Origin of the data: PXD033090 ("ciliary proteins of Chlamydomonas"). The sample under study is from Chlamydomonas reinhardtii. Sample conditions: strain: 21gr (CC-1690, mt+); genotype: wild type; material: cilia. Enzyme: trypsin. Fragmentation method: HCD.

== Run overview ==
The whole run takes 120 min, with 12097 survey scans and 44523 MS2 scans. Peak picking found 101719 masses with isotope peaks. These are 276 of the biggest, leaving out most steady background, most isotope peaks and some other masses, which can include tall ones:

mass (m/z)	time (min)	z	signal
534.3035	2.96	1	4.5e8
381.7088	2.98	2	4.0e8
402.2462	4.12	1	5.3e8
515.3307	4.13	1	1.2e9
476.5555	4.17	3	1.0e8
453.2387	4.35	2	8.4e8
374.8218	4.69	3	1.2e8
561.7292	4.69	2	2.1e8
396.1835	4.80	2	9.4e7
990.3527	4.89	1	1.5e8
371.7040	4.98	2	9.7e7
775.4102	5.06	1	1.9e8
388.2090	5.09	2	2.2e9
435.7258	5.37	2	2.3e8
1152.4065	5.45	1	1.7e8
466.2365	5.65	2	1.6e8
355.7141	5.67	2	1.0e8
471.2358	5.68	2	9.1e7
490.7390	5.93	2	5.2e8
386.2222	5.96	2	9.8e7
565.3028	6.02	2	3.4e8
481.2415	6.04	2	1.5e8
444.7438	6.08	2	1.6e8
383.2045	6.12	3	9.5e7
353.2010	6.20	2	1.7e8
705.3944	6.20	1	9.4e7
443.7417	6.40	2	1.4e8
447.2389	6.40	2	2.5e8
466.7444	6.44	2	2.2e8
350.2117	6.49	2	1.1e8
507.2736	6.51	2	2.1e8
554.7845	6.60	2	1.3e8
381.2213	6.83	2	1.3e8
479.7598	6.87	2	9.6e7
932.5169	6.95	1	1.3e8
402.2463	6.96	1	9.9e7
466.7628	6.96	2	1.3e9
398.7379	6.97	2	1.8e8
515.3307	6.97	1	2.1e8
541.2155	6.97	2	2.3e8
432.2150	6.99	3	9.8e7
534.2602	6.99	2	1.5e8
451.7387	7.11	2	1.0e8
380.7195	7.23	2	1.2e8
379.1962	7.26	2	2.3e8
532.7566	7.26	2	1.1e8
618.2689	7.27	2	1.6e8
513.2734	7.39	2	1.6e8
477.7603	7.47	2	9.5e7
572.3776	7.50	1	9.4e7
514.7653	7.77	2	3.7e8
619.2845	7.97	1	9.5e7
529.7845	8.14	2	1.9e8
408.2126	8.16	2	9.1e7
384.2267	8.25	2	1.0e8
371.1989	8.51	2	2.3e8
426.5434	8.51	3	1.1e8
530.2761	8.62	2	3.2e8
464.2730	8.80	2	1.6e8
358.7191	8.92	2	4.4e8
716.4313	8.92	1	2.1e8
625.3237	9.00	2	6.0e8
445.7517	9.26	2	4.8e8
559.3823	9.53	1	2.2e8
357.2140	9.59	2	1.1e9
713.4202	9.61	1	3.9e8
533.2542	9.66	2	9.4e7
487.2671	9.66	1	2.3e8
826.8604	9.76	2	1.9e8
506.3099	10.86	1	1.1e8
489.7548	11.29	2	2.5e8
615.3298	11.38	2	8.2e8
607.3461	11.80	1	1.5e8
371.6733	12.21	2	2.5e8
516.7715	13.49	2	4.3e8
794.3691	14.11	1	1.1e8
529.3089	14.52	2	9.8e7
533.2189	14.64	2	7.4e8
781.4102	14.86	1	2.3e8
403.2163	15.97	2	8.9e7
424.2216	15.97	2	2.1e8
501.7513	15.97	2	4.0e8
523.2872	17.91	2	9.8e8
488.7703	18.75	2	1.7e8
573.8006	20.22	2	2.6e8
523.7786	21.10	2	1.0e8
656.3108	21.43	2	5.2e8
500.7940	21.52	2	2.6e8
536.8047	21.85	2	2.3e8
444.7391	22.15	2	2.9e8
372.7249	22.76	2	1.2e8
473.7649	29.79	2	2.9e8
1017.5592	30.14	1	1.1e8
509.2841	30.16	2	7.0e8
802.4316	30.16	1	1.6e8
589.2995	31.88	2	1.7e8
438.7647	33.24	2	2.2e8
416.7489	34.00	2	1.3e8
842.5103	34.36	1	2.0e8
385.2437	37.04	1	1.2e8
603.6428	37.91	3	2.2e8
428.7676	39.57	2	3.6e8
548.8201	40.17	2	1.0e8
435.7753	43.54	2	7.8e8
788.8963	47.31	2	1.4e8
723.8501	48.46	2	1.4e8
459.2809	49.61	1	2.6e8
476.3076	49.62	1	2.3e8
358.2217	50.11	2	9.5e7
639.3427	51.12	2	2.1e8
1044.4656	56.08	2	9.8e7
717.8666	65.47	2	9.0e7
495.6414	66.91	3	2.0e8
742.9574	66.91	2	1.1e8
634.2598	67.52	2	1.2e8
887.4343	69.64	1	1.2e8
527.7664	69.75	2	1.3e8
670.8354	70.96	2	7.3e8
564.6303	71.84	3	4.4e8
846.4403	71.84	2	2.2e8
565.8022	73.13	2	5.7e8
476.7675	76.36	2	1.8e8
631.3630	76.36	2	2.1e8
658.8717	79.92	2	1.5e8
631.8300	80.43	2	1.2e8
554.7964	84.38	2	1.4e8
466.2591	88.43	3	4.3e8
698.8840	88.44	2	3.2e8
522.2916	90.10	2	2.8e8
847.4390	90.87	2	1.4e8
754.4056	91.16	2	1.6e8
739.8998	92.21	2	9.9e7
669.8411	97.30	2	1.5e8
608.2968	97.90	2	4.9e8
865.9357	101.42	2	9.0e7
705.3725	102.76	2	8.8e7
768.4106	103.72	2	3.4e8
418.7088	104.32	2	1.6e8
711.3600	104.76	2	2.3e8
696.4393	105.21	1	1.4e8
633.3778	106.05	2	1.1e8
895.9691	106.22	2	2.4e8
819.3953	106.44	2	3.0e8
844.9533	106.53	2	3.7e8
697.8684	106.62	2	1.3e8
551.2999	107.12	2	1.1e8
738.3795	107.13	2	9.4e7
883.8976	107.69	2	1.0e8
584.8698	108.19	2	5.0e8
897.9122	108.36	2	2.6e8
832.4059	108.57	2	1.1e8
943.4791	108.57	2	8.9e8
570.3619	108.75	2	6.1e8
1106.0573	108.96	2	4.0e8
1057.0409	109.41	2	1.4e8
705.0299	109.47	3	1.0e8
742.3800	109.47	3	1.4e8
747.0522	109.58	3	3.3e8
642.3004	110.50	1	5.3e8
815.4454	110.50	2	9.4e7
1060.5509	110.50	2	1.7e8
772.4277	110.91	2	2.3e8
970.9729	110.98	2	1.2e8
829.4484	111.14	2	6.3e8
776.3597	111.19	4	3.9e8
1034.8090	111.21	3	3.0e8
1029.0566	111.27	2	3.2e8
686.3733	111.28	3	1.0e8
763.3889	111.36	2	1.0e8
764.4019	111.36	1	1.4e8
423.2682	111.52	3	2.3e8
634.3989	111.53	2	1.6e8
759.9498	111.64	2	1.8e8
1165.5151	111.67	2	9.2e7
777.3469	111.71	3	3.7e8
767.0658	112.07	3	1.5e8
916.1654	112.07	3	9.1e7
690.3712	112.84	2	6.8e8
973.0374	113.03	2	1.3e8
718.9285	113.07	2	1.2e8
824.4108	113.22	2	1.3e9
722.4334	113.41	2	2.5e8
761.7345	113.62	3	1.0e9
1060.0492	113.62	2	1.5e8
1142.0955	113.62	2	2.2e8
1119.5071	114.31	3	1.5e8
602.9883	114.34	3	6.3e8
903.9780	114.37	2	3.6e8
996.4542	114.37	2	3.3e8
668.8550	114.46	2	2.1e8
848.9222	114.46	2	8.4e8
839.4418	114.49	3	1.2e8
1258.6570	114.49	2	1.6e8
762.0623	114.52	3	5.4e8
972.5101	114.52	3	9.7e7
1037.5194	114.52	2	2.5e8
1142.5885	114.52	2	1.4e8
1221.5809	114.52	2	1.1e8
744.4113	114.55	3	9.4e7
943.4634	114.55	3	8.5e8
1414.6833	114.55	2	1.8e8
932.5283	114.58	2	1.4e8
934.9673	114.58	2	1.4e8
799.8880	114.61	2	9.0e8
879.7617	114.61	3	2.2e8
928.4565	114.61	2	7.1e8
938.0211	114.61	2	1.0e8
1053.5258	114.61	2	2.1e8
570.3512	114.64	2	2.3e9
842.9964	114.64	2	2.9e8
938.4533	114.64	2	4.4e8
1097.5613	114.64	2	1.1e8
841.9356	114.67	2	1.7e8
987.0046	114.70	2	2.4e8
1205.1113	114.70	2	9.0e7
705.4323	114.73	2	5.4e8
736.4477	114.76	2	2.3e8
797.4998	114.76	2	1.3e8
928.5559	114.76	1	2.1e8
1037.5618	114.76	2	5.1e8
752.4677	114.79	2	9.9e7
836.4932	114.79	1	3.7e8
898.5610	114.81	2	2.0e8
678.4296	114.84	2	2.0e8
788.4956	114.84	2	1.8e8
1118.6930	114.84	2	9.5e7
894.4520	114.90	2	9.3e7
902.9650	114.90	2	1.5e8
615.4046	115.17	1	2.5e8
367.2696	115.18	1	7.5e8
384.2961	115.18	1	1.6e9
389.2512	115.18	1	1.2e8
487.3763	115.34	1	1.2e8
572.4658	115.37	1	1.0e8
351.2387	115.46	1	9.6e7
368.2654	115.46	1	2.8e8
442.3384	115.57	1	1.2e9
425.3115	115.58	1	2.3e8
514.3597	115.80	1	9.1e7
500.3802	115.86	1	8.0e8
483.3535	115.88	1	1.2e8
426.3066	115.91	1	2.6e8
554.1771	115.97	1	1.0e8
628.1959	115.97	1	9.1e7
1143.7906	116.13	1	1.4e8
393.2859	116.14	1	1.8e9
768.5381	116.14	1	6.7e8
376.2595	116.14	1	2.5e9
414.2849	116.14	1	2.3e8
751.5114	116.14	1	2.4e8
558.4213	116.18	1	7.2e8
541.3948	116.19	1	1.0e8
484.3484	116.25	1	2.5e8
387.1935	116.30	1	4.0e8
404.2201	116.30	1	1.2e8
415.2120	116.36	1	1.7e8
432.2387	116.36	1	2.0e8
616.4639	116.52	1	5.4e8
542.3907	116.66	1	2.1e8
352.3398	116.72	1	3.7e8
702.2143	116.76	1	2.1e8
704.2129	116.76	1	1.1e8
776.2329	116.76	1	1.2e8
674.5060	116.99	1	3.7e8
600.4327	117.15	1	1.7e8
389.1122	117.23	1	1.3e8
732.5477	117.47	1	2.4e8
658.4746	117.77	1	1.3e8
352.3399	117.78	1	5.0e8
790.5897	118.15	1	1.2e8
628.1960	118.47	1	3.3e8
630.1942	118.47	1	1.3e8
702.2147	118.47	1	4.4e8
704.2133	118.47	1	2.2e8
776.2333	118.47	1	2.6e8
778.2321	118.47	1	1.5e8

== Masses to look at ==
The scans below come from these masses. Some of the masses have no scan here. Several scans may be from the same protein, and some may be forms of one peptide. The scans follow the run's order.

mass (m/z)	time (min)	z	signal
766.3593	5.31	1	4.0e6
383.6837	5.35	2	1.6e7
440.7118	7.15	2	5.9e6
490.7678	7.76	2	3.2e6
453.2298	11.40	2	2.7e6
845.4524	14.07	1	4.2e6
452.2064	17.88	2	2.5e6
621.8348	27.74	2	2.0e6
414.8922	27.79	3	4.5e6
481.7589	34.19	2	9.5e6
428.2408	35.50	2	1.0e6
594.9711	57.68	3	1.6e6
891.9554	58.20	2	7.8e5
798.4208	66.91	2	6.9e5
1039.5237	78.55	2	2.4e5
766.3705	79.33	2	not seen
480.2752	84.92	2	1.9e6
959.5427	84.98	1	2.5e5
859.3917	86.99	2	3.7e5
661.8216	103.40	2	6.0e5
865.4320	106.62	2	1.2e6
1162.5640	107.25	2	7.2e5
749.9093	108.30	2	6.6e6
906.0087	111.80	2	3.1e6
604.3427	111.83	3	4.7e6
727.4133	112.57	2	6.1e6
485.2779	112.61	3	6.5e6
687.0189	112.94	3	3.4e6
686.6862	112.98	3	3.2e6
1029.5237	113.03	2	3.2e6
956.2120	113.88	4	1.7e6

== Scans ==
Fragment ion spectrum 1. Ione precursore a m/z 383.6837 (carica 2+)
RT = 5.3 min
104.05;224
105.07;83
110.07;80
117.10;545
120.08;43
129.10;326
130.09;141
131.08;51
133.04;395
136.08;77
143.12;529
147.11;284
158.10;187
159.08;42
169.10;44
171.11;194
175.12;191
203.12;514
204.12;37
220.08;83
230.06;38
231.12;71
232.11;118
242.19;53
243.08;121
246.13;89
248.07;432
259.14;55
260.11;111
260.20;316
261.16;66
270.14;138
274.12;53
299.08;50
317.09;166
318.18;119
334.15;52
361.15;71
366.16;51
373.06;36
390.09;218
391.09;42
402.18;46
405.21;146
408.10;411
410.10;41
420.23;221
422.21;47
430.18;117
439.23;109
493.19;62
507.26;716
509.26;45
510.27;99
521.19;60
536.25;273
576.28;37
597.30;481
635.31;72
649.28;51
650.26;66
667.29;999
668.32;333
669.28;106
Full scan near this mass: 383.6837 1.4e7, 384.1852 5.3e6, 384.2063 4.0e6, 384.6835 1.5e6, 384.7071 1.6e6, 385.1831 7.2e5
Putative peptide: MVMSGGGK
Conf.: firm, 99%
Alternatives: nothing close
Protein: Dynein regulatory complex protein 9 (DRC9, A8HQ54)
Assignments: imm. M (104.05); y1-H2O (129.10); y1-NH3 (130.09); y1 (147.11); a2 (203.12); b2 (231.12); y3 (261.16); y4 (318.18); y5 (405.21); y6 (536.25); y7 (635.31)

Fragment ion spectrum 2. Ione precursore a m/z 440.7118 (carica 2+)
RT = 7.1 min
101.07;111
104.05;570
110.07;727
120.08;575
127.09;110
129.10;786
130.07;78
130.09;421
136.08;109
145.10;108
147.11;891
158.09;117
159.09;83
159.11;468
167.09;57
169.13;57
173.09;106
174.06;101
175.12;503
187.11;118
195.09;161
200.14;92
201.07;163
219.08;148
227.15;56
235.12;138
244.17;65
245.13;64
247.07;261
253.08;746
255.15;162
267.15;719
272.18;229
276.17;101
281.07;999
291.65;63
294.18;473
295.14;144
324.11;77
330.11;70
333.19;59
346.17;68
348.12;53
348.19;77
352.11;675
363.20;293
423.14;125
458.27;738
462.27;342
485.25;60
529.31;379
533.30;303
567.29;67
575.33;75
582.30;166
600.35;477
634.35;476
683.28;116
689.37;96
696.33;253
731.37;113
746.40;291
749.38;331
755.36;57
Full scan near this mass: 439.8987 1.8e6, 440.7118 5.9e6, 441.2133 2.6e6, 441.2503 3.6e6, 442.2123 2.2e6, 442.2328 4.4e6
Putative peptide: MDTAVSTR
Conf.: good, 90%
Alternatives: nothing close
Protein: Dynein regulatory complex protein 9 (DRC9, A8HQ54)
Assignments: imm. M (104.05); y1-NH3 (158.09); y1 (175.12); a2 (219.08); b2 (247.07); y2 (276.17); b3-H2O (330.11); y3-NH3 (346.17); b3 (348.12); y3 (363.20); y4 (462.27); y5 (533.30); y6 (634.35); y7-H2O (731.37); y7 (749.38)

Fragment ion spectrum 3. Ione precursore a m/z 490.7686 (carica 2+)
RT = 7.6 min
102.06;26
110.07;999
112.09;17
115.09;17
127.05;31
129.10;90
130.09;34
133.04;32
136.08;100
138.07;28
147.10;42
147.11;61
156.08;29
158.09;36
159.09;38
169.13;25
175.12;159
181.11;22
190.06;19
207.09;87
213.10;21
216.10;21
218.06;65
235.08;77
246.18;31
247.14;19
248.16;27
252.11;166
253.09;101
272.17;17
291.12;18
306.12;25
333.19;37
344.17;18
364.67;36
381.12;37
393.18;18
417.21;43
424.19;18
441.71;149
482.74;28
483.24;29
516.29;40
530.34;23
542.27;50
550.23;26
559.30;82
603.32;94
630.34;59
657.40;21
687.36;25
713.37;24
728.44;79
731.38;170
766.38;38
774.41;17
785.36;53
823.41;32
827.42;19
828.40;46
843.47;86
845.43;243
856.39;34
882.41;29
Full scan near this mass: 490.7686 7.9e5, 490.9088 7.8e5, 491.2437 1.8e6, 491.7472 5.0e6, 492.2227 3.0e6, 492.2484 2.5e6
Putative peptide: HDAQLAAVR
Conf.: firm, 99%
Alternatives: nothing close
Protein: Uncharacterized protein (CHLRE_02g103700v5, A0A2K3E2H5)
Assignments: imm. H (110.07); imm. R-NH3 (112.09); y1-NH3 (158.09); y1 (175.12); b2-H2O (235.08); b2 (253.09); b3-H2O (306.12); y6 (657.40); y7 (728.44); y8 (843.47)

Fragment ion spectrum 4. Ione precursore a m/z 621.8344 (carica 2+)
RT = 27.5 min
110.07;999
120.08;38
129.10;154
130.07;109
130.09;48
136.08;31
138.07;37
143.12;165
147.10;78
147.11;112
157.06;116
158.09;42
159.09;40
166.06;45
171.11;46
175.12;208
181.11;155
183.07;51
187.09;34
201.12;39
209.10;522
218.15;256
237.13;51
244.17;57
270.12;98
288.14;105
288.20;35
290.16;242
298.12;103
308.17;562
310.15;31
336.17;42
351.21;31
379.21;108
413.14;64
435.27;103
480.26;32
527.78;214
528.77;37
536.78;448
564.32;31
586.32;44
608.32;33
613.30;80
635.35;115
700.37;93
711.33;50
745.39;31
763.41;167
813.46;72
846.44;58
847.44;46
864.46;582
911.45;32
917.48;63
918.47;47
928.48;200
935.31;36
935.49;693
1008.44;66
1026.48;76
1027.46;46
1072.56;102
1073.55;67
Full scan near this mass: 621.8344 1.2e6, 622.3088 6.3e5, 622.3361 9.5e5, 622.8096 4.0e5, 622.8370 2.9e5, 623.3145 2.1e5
Putative peptide: AVHATQAEFLR
Conf.: firm, 99%
Alternatives: nothing close
Protein: Dynein regulatory complex protein 9 (DRC9, A8HQ54)
Assignments: imm. H (110.07); imm. F (120.08); a2 (143.12); y1-NH3 (158.09); b2 (171.11); y1 (175.12); int. HA-CO (181.11); int. HA (209.10); int. VH (237.13); y2 (288.20); b3-H2O (290.16); b3 (308.17); int. HAT (310.15); a4 (351.21); b4 (379.21); y3 (435.27); b5 (480.26); y9-H2O²⁺ (527.78); y9²⁺ (536.78); y4 (564.32); b6 (608.32); y5 (635.35); y6-H2O (745.39); y6 (763.41); y7-H2O (846.44); y7-NH3 (847.44); y7 (864.46); y8-H2O (917.48); y8-NH3 (918.47); y8 (935.49); y9 (1072.56)

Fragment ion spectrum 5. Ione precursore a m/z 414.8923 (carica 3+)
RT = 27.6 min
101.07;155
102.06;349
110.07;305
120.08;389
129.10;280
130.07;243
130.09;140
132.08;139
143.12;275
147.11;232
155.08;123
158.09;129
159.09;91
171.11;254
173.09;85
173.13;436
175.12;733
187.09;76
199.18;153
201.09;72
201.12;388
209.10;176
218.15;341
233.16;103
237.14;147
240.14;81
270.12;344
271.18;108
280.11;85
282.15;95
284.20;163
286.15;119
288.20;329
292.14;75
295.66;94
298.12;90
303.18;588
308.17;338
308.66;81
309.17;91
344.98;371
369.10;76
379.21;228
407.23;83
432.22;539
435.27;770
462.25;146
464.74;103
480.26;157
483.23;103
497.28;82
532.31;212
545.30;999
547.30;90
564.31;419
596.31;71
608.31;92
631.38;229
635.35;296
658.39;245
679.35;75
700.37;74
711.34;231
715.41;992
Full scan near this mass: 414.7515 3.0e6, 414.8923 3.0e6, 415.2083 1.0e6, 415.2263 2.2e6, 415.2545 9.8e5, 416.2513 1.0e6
Same neutral mass as scan 4, at another charge and at about the same time. Recurring here: that scan's b4, b5, b6, y1, y2, y3, y4 and y5.
Putative peptide: AVHATQAEFLR
Conf.: firm, 99%
Alternatives: nothing close
Protein: Dynein regulatory complex protein 9 (DRC9, A8HQ54)
Assignments: imm. Q (101.07); imm. E (102.06); imm. H (110.07); imm. F (120.08); a2 (143.12); y1-NH3 (158.09); b2 (171.11); y1 (175.12); y2-NH3 (271.18); y2 (288.20); b6-H2O²⁺ (295.66); b3 (308.17); b4 (379.21); y3 (435.27); b5-H2O (462.25); b5 (480.26); y4 (564.31); b6 (608.31); y5 (635.35); b7 (679.35)

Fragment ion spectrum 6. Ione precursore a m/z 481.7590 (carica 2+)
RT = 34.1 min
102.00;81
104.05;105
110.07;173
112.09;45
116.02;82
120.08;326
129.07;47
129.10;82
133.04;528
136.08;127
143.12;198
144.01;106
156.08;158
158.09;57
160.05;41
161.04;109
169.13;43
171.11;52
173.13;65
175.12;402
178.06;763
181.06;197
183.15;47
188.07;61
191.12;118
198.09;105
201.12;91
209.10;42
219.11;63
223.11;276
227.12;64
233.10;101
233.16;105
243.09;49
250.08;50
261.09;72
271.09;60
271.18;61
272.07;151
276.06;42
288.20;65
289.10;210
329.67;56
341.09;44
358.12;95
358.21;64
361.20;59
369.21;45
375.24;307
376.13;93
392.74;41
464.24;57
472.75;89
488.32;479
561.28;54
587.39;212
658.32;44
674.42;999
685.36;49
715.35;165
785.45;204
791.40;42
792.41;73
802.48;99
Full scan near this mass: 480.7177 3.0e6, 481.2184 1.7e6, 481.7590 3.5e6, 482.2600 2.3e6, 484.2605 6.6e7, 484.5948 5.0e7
Putative peptide: C[Carbamidomethyl]QSVLSIR
Conf.: firm, 99%
Alternatives: nothing close
Protein: Flagellar associated protein (CHLRE_02g077800v5, A0A2K3E0C1)
Assignments: imm. R-NH3 (112.09); a1 (133.04); y1-NH3 (158.09); int. LS-CO (173.13); y1 (175.12); int. LS (201.12); b2-H2O (271.09); y2-NH3 (271.18); b2-NH3 (272.07); y2 (288.20); b2 (289.10); b3-H2O (358.12); y3-NH3 (358.21); y3 (375.24); b3 (376.13); y7-H2O²⁺ (392.74); parent-H2O²⁺ (472.75); y4 (488.32); y5 (587.39); y6 (674.42); y7-NH3 (785.45); y7 (802.48)

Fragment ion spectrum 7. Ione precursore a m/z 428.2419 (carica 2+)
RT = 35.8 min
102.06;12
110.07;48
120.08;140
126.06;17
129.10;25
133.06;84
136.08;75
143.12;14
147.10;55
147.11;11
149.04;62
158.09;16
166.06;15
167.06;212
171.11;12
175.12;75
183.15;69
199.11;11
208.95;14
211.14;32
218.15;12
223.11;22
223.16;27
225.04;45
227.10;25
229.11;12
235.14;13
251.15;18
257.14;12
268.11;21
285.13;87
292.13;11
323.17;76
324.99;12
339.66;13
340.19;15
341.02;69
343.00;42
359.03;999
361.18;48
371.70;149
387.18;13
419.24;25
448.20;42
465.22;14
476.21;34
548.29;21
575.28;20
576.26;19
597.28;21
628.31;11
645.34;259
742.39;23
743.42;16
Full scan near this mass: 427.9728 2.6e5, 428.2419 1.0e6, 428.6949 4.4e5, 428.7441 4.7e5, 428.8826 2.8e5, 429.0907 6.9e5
Putative peptide: IPPEIMR
Conf.: firm, 98%
Alternatives: nothing close
Protein: Dynein regulatory complex protein 9 (DRC9, A8HQ54)
Assignments: imm. E (102.06); y1-NH3 (158.09); y1 (175.12); a2 (183.15); b2 (211.14); y5²⁺ (323.17); int. PEI (340.19); y6²⁺ (371.70); y3 (419.24); y4 (548.29); y5-NH3 (628.31); y5 (645.34); y6 (742.39)

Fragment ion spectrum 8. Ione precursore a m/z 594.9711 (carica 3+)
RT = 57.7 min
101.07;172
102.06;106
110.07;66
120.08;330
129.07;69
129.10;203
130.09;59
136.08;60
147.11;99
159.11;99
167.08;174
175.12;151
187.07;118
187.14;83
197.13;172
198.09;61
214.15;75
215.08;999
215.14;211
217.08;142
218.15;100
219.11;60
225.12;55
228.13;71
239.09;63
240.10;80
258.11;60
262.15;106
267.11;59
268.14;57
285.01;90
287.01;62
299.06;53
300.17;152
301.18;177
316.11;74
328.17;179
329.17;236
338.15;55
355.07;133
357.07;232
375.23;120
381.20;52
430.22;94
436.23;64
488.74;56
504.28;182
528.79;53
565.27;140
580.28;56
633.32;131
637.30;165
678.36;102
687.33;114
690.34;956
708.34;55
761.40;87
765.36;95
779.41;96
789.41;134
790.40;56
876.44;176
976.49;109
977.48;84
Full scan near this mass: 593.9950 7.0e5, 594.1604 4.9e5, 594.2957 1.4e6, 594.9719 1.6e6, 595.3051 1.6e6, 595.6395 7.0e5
Putative peptide: VQAHELTQSVGEEISR
Conf.: firm, 99%
Alternatives: nothing close
Protein: Dynein regulatory complex protein 9 (DRC9, A8HQ54)
Assignments: imm. Q (101.07); imm. E (102.06); imm. H (110.07); y1 (175.12); b2 (228.13); y2 (262.15); int. GEE (316.11); int. AHE (338.15); y3 (375.23); b7-H2O²⁺ (381.20); b4 (436.23); b9-H2O²⁺ (488.74); y4 (504.28); b5 (565.27); y5 (633.32); b6 (678.36); y6 (690.34); b7-H2O (761.40); b7 (779.41); y7 (789.41); y8 (876.44); b9-H2O (976.49)

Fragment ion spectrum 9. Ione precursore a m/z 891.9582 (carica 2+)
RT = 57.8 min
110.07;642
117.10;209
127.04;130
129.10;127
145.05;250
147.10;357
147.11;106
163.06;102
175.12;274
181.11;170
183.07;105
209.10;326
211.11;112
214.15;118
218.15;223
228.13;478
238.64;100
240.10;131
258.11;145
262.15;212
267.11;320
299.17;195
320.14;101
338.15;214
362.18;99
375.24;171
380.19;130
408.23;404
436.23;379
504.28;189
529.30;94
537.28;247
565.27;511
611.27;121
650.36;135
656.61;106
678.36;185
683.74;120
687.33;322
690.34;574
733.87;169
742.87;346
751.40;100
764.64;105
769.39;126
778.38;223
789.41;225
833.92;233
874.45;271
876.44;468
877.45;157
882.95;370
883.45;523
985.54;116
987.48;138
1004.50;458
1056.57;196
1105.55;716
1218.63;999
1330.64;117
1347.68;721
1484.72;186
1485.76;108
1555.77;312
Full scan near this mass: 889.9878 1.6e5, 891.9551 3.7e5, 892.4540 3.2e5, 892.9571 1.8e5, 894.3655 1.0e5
Same neutral mass as scan 8, at another charge and at about the same time. Recurring here: that scan's b6, y1, y2, y3, y4, y6, y7 and y8.
Putative peptide: VQAHELTQSVGEEISR
Conf.: firm, 99%
Alternatives: nothing close
Protein: Dynein regulatory complex protein 9 (DRC9, A8HQ54)
Assignments: imm. H (110.07); y1 (175.12); int. AH-CO (181.11); int. AH (209.10); b2-NH3 (211.11); b2 (228.13); y2 (262.15); int. HE (267.11); b3 (299.17); int. AHE-H2O (320.14); int. AHE (338.15); int. HEL-H2O (362.18); y3 (375.24); int. HEL (380.19); b4 (436.23); y4 (504.28); a5 (537.28); b5 (565.27); a6 (650.36); b6 (678.36); y6 (690.34); y13-H2O²⁺ (733.87); y13²⁺ (742.87); y14-H2O²⁺ (769.39); y14²⁺ (778.38); y7 (789.41); y15-NH3²⁺ (833.92); y8 (876.44); parent-H2O²⁺ (882.95); parent-NH3²⁺ (883.45); y9-NH3 (987.48); y9 (1004.50); y10 (1105.55); y11 (1218.63); y12-NH3 (1330.64); y12 (1347.68); y13 (1484.72); y14 (1555.77)

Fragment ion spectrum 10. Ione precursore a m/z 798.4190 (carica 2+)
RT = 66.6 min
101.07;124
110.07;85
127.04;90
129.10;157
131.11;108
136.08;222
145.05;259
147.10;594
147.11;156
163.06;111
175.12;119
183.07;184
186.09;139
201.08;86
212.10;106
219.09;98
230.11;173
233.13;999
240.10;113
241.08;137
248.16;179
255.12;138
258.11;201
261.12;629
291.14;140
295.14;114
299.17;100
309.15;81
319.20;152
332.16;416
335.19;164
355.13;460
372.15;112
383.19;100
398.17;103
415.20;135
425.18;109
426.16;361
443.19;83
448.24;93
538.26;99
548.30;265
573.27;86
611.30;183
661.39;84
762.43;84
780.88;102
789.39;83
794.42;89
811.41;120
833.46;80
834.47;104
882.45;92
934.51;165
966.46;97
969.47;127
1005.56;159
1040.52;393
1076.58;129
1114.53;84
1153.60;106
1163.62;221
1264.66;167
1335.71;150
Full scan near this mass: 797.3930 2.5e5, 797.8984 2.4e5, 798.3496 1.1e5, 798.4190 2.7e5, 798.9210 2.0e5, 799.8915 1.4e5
Putative peptide: PYATSAATATLGGVSTK
Conf.: firm, 99%
Alternatives: nothing close
Protein: Pherophorin domain-containing protein (CHLRE_07g330750v5, A0A2K3DJV6)
Assignments: y1-H2O (129.10); imm. Y (136.08); y1 (147.11); int. SAA-H2O (212.10); int. SAA (230.11); a2 (233.13); y2 (248.16); b2 (261.12); b3 (332.16); y3 (335.19); b4-H2O (415.20); y6 (548.30); b6-H2O (573.27); y7 (661.39); y8 (762.43); y9 (833.46); y10 (934.51); y11 (1005.56); y12 (1076.58); y13 (1163.62); y14 (1264.66); y15 (1335.71)

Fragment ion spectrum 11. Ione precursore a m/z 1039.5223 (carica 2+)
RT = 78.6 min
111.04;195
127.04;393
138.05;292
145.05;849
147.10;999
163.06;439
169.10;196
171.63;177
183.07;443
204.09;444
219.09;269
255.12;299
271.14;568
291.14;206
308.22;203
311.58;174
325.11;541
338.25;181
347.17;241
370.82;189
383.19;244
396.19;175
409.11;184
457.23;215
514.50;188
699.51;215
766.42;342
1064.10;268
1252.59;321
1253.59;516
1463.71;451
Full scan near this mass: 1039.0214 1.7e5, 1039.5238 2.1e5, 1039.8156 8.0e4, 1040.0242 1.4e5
Putative peptide: QAAVSASPLPSASGAGGTVAGHSP at M+1
Conf.: tentative, 60%
Alternatives: none of these, tentative, 40%
Protein: Uncharacterized protein (CHLRE_02g103700v5, A0A2K3E2H5), if the peptide is right
Assignments: b3 (271.14); b5 (457.23); y15 (1252.59); y15 isotope (1253.59)

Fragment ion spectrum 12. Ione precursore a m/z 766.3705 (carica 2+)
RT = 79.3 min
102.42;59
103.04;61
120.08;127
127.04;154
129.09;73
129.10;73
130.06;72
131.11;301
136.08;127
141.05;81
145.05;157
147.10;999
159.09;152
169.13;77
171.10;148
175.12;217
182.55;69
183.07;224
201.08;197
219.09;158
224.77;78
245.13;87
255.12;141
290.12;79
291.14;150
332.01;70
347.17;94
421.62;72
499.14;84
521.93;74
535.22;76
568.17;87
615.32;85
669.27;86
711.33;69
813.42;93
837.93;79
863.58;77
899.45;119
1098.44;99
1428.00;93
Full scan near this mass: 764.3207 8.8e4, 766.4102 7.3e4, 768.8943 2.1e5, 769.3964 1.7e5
Putative peptide: no confident match

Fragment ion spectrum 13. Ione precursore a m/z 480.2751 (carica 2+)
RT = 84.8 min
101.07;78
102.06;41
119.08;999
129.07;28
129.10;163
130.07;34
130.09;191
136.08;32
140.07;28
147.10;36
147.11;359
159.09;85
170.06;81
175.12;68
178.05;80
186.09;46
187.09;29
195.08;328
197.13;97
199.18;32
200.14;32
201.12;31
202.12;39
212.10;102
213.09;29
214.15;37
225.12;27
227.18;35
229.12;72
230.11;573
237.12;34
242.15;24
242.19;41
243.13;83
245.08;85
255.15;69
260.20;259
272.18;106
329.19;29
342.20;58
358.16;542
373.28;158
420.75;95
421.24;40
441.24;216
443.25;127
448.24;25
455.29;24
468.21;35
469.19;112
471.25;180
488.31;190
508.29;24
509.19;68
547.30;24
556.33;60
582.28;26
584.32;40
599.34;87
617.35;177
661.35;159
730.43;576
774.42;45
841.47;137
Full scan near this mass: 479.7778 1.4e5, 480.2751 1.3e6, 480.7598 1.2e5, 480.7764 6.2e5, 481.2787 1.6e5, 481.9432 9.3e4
Putative peptide: TQLEDLLK
Conf.: firm, 99%
Alternatives: nothing close
Protein: Dynein regulatory complex protein 9 (DRC9, A8HQ54)
Assignments: imm. Q (101.07); imm. E (102.06); y1-H2O (129.10); y1-NH3 (130.09); y1 (147.11); a2 (202.12); b2-H2O (212.10); b2-NH3 (213.09); b2 (230.11); y2-H2O (242.19); y2 (260.20); int. DLL (342.20); int. LED (358.16); y3 (373.28); y7-H2O²⁺ (420.75); int. LEDL (471.25); y4 (488.31); y5-H2O (599.34); y5 (617.35); y6 (730.43); y7-NH3 (841.47)

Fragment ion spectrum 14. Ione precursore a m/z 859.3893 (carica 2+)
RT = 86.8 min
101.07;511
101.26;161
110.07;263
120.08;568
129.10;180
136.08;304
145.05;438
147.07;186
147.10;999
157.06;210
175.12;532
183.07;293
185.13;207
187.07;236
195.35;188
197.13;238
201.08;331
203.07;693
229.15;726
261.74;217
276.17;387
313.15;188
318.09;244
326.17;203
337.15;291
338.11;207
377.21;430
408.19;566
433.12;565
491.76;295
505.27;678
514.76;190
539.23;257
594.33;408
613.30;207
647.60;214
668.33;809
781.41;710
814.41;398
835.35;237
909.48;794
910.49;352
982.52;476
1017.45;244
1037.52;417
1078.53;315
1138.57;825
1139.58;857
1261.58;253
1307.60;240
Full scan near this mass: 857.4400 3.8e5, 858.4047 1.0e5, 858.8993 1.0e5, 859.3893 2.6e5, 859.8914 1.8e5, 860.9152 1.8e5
Putative peptide: SDDDFTQQLYQTTR
Conf.: firm, 99%
Alternatives: nothing close
Protein: Uncharacterized protein (CHLRE_02g103700v5, A0A2K3E2H5)
Assignments: imm. Q (101.07); imm. F (120.08); imm. Y (136.08); y1 (175.12); b2 (203.07); y2 (276.17); b3 (318.09); y3 (377.21); b4 (433.12); y4 (505.27); y5 (668.33); y6 (781.41); y7 (909.48); y8 (1037.52); y9 (1138.57); y9 isotope (1139.58)

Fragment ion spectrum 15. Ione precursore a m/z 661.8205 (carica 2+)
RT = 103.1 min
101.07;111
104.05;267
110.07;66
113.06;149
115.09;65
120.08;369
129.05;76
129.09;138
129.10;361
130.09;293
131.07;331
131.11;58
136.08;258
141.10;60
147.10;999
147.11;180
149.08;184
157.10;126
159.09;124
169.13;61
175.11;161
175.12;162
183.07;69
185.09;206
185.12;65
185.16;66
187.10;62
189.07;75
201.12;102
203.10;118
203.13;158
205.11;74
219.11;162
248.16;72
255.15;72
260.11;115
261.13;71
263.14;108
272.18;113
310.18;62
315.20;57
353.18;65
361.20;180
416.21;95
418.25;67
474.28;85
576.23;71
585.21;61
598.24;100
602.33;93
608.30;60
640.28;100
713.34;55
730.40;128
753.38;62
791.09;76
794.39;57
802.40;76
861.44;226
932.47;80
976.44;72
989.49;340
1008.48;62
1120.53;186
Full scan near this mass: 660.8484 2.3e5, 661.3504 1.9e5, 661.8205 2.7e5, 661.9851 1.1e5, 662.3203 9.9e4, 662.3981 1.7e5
Putative peptide: TTMGAMQQLWR
Conf.: firm, 99%
Alternatives: nothing close
Protein: Uncharacterized protein (CHLRE_02g103700v5, A0A2K3E2H5)
Assignments: imm. Q (101.07); imm. M (104.05); imm. W (159.09); a2 (175.11); y1 (175.12); b2-H2O (185.09); b2 (203.10); int. MGA (260.11); y2 (361.20); y3 (474.28); y4 (602.33); y5 (730.40); y6 (861.44); y7 (932.47); y8 (989.49); y9 (1120.53)

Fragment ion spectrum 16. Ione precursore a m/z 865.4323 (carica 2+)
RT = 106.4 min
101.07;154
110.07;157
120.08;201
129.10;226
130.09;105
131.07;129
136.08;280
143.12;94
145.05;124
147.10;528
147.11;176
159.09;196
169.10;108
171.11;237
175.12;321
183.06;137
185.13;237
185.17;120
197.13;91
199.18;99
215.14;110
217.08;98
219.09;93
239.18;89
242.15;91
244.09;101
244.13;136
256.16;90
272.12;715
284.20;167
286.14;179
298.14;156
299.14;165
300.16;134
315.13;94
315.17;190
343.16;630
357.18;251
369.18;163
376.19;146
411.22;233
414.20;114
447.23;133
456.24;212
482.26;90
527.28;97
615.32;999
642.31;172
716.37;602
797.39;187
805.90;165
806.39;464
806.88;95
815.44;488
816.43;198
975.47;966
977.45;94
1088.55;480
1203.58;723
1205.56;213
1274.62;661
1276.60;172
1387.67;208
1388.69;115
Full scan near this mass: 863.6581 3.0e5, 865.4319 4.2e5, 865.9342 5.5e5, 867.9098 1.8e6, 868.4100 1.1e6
Putative peptide: GDVALADLC[Carbamidomethyl]VTPAAGGSR
Conf.: firm, 99%
Alternatives: nothing close
Protein: Pherophorin domain-containing protein (CHLRE_07g330750v5, A0A2K3DJV6)
Assignments: int. VA-CO (143.12); int. PA (169.10); int. VA (171.11); y1 (175.12); int. AL (185.13); a3 (244.13); int. ALA (256.16); b3 (272.12); int. VAL (284.20); int. DVA (286.14); int. LAD (300.16); a4 (315.17); b4 (343.16); y4 (376.19); y5 (447.23); b5 (456.24); b6 (527.28); y7 (615.32); b7 (642.31); y8 (716.37); y9 (815.44); y10 (975.47); y11 (1088.55); y12 (1203.58); y13 (1274.62)

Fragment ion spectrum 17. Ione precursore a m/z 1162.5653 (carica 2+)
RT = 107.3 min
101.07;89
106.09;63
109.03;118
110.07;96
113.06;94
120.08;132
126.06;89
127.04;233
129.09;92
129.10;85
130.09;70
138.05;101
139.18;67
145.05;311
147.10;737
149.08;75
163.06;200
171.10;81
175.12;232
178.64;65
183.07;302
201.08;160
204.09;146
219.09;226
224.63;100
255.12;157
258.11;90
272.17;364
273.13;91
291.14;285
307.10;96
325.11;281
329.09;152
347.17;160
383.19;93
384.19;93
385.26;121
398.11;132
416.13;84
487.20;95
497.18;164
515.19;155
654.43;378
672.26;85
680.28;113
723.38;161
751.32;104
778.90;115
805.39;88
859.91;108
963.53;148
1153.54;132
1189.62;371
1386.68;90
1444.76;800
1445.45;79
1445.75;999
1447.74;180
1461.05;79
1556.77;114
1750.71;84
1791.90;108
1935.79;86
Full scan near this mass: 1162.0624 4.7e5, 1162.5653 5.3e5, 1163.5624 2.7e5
Putative peptide: no peptide assigned

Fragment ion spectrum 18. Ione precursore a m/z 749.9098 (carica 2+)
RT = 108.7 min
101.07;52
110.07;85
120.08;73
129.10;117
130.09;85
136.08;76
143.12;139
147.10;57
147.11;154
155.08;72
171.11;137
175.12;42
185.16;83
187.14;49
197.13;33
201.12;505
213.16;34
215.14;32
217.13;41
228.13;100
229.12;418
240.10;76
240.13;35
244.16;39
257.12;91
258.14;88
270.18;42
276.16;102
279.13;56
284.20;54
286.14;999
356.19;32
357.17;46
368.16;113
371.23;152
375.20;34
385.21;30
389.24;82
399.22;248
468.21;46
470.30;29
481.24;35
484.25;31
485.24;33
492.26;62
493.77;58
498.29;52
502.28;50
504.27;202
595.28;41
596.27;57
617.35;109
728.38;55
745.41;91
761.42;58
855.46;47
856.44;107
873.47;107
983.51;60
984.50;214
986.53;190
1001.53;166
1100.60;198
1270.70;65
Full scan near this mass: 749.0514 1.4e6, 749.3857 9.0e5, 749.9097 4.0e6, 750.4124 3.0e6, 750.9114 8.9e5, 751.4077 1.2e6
Putative peptide: DLGLVQQQIDIEK
Conf.: firm, 99%
Alternatives: nothing close
Protein: Dynein regulatory complex protein 9 (DRC9, A8HQ54)
Assignments: imm. Q (101.07); y1-H2O (129.10); y1-NH3 (130.09); int. LG-CO (143.12); y1 (147.11); int. LG (171.11); int. LV-CO (185.16); a2 (201.12); int. LV (213.16); int. VQ (228.13); b2 (229.12); int. QQ (257.12); a3 (258.14); int. GLV (270.18); y2 (276.16); int. LGL (284.20); b3 (286.14); int. VQQ (356.19); int. QID (357.17); y3-H2O (371.23); y3 (389.24); b4 (399.22); a5 (470.30); int. VQQQ (484.25); int. QQID (485.24); y8-H2O²⁺ (492.26); b5 (498.29); y4 (504.27); y5 (617.35); y6-NH3 (728.38); y6 (745.41); y7-H2O (855.46); y7-NH3 (856.44); y7 (873.47); y8-H2O (983.51); y8-NH3 (984.50); y8 (1001.53); y9 (1100.60); y11 (1270.70)

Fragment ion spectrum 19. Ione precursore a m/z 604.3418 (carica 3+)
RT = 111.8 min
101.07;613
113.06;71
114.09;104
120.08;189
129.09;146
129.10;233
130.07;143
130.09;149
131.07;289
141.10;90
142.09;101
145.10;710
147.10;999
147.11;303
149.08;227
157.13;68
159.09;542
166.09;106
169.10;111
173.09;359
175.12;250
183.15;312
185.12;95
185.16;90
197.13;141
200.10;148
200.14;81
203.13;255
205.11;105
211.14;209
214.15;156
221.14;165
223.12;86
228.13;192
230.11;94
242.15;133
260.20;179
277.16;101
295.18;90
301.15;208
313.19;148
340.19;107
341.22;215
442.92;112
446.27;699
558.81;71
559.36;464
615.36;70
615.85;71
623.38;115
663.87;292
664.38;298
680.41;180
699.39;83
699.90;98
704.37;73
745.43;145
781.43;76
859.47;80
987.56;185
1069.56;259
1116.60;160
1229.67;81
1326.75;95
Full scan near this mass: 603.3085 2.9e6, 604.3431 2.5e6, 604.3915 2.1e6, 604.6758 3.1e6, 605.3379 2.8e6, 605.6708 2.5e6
Putative peptide: TAQLAPLEGGHIYSILK
Conf.: firm, 99%
Alternatives: nothing close
Protein: Dynein regulatory complex protein 9 (DRC9, A8HQ54)
Assignments: imm. Q (101.07); y1-H2O (129.10); y1-NH3 (130.09); a2 (145.10); y1 (147.11); b2 (173.09); y2 (260.20); b3 (301.15); int. AQL (313.19); int. PLE (340.19); y10²⁺ (558.81); y11²⁺ (615.36); y5 (623.38); y12²⁺ (663.87); y12²⁺ isotope (664.38); y13²⁺ (699.39); y13²⁺ isotope (699.90); y9 (987.56); y10 (1116.60); y11 (1229.67); y12 (1326.75)
Looks chimeric with: LVRPVDTSSNWLSALR, 3+, precursor 605.34. Ions: y1 (175.12); y4 (446.27); y5 (559.36); b6 (680.41); y6 (745.43); y7 (859.47); b10 (1069.56)

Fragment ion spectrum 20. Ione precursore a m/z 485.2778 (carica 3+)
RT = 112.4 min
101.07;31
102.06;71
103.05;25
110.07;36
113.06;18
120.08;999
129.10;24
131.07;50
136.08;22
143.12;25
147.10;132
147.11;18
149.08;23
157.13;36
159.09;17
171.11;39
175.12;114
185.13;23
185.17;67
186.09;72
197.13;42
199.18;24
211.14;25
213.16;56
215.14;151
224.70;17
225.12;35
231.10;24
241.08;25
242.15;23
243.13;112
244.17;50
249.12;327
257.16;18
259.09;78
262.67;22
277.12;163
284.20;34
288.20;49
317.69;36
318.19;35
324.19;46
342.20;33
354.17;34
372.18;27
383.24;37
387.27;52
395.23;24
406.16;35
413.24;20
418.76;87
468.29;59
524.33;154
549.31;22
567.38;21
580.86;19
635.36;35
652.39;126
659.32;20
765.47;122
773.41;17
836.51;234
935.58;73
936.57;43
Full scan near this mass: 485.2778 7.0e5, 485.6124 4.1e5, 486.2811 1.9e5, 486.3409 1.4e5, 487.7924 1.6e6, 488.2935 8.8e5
Putative peptide: FEELVALQHVLR
Conf.: firm, 99%
Alternatives: nothing close
Protein: Dynein regulatory complex protein 9 (DRC9, A8HQ54)
Assignments: imm. Q (101.07); imm. E (102.06); imm. H (110.07); imm. F (120.08); int. VA-CO (143.12); int. AL-CO (157.13); int. VA (171.11); y1 (175.12); int. AL (185.13); int. LV-CO (185.17); int. LV (213.16); int. EL-CO (215.14); int. EL-H2O (225.12); int. EE-CO (231.10); int. EE-H2O (241.08); int. LQ (242.15); int. EL (243.13); a2 (249.12); int. EE (259.09); y4²⁺ (262.67); b2 (277.12); int. LVA (284.20); y2 (288.20); y5-NH3²⁺ (318.19); int. ELV-H2O (324.19); int. ELV (342.20); int. EEL-H2O (354.17); int. EEL (372.18); y6²⁺ (383.24); y3 (387.27); b3 (406.16); int. ELVA (413.24); y7²⁺ (418.76); y8²⁺ (468.29); y4 (524.33); y5-NH3 (635.36); y5 (652.39); y6 (765.47); y7 (836.51); y8 (935.58)

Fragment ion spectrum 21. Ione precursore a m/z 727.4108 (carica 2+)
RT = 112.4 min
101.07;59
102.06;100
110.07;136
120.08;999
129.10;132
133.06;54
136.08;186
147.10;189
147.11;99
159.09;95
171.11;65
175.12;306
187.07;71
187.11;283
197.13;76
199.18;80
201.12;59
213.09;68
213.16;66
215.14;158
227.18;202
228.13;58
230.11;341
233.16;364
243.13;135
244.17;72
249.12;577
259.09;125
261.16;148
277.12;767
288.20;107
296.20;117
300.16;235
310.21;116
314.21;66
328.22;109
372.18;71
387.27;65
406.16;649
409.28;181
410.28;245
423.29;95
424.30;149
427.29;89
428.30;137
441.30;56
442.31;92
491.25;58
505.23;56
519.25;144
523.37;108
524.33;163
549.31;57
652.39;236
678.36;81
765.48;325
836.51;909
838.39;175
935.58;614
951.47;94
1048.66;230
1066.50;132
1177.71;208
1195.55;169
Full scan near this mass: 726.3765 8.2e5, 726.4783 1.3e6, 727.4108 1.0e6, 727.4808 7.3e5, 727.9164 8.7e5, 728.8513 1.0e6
Same neutral mass as scan 20, in a different charge state and at about the same time. The peaks in common include scan 20's y1, y2, y3, y4, y5, y6, y7 and y8.
Putative peptide: FEELVALQHVLR
Conf.: firm, 99%
Alternatives: nothing close
Protein: Dynein regulatory complex protein 9 (DRC9, A8HQ54)
Assignments: imm. Q (101.07); imm. E (102.06); imm. H (110.07); imm. F (120.08); int. VA (171.11); y1 (175.12); int. LV (213.16); int. EL-CO (215.14); int. EL (243.13); a2 (249.12); int. EE (259.09); b2 (277.12); y2 (288.20); int. EEL (372.18); y3 (387.27); b3 (406.16); a4 (491.25); b4 (519.25); y4 (524.33); y5 (652.39); y6 (765.48); y7 (836.51); y8 (935.58); y9 (1048.66); y10 (1177.71)

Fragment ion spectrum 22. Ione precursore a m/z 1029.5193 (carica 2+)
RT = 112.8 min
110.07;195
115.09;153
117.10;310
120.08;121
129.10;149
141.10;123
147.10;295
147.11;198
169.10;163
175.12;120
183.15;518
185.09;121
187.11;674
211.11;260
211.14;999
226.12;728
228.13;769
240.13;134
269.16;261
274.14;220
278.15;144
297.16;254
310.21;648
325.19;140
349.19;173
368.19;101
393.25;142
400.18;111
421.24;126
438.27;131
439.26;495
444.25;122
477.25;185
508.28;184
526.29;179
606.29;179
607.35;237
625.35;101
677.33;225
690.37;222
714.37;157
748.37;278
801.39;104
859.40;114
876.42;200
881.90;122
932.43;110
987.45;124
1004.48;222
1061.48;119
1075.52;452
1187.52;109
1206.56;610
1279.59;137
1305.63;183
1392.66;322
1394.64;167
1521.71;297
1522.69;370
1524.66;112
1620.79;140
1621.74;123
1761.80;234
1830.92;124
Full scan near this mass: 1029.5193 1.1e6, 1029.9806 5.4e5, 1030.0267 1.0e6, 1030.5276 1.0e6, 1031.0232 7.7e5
Putative peptide: VQPLVESVMAQQAAEQAMK
Conf.: firm, 99%
Alternatives: nothing close
Protein: Dynein regulatory complex protein 9 (DRC9, A8HQ54)
Assignments: y1-H2O (129.10); y1 (147.11); b2-NH3 (211.11); b2 (228.13); y2 (278.15); int. PLV (310.21); b3 (325.19); y3 (349.19); int. QAAE (400.18); b4-NH3 (421.24); b4 (438.27); int. PLVE (439.26); y4 (477.25); int. PLVES (526.29); y5 (606.29); y6 (677.33); y7 (748.37); y8-NH3 (859.40); y8 (876.42); y9-NH3 (987.45); y9 (1004.48); y10 (1075.52); y11 (1206.56); y12 (1305.63); y13 (1392.66); y14 (1521.71); y17 (1830.92)

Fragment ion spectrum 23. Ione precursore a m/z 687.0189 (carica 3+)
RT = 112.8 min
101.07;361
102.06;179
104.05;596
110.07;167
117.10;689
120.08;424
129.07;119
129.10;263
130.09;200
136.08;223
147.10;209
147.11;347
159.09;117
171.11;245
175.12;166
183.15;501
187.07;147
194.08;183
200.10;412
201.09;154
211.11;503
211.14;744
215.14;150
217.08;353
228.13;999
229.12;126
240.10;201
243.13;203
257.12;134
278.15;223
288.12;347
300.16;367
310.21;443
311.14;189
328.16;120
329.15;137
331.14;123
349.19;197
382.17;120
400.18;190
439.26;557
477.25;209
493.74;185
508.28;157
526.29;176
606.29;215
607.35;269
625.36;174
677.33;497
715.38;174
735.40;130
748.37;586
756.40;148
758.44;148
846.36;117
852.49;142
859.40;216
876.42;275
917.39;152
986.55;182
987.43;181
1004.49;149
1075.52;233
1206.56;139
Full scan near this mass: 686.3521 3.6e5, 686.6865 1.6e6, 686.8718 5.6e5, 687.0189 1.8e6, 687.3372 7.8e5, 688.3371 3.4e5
Putative peptide: VQPLVESVMAQQAAEQAMK at M+1
Conf.: firm, 99%
Alternatives: nothing close
Protein: Dynein regulatory complex protein 9 (DRC9, A8HQ54)
Assignments: imm. Q (101.07); imm. E (102.06); imm. M (104.05); y1-H2O (129.10); y1-NH3 (130.09); y1 (147.11); b2-NH3 (211.11); b2 (228.13); y2 (278.15); int. PLV (310.21); int. AEQ-H2O (311.14); int. AQQ (328.16); int. AEQ (329.15); int. MAQ (331.14); y3 (349.19); int. QAAE (400.18); int. PLVE (439.26); y4 (477.25); y9-H2O²⁺ (493.74); int. PLVES (526.29); y5 (606.29); int. PLVESV (625.36); y6 (677.33); b7-H2O (735.40); y7 (748.37); b8 (852.49); y8-NH3 (859.40); y8 (876.42); y9 (1004.49); y10 (1075.52); y11 (1206.56)

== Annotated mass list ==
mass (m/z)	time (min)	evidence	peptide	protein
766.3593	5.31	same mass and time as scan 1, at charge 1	MVMSGGGK	DRC9
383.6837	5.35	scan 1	MVMSGGGK	DRC9
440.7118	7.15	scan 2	MDTAVSTR	DRC9
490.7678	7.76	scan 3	HDAQLAAVR	Uncharacterized protein (A0A2K3E2H5)
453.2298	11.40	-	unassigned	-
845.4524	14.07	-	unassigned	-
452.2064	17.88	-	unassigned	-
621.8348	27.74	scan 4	AVHATQAEFLR	DRC9
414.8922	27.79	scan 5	AVHATQAEFLR	DRC9
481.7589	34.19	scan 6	C[Carbamidomethyl]QSVLSIR	Flagellar associated protein (A0A2K3E0C1)
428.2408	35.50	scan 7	IPPEIMR	DRC9
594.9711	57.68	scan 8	VQAHELTQSVGEEISR	DRC9
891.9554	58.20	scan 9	VQAHELTQSVGEEISR	DRC9
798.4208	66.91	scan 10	PYATSAATATLGGVSTK	Pherophorin domain-containing protein (A0A2K3DJV6)
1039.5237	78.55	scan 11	QAAVSASPLPSASGAGGTVAGHSP at M+1 (uncertain)	Uncharacterized protein (A0A2K3E2H5), if the peptide is right
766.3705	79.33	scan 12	unassigned	-
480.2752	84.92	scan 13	TQLEDLLK	DRC9
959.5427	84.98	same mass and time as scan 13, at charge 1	TQLEDLLK	DRC9
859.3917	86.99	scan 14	SDDDFTQQLYQTTR	Uncharacterized protein (A0A2K3E2H5)
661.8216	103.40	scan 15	TTMGAMQQLWR	Uncharacterized protein (A0A2K3E2H5)
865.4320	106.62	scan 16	GDVALADLC[Carbamidomethyl]VTPAAGGSR	Pherophorin domain-containing protein (A0A2K3DJV6)
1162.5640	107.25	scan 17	unassigned	-
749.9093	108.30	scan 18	DLGLVQQQIDIEK	DRC9
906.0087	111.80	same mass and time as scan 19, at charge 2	TAQLAPLEGGHIYSILK	DRC9
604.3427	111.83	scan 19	TAQLAPLEGGHIYSILK	DRC9
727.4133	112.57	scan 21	FEELVALQHVLR	DRC9
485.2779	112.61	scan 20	FEELVALQHVLR	DRC9
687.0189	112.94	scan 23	VQPLVESVMAQQAAEQAMK at M+1	DRC9
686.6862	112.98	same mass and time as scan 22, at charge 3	VQPLVESVMAQQAAEQAMK	DRC9
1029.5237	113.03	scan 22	VQPLVESVMAQQAAEQAMK	DRC9
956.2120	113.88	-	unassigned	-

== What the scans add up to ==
- Scans 1, 2, 4, 5, 7, 8, 9, 13, 18, 19, 20, 21, 22 and 23: 10 peptides of Dynein regulatory complex protein 9 (DRC9, A8HQ54). These scans cover residues 10-16, 22-38, 56-71, 83-94, 131-149, 199-206, 225-256 and 354-361 of its 373 residues.
- Scans 3, 14 and 15: 3 peptides of Uncharacterized protein (CHLRE_02g103700v5, A0A2K3E2H5). These scans cover residues 48-58, 122-135 and 164-172 of its 460 residues. Scan 11 may belong here too.
- Scans 10 and 16: 2 peptides of Pherophorin domain-containing protein (CHLRE_07g330750v5, A0A2K3DJV6). These scans cover residues 685-701 and 734-751 of its 950 residues.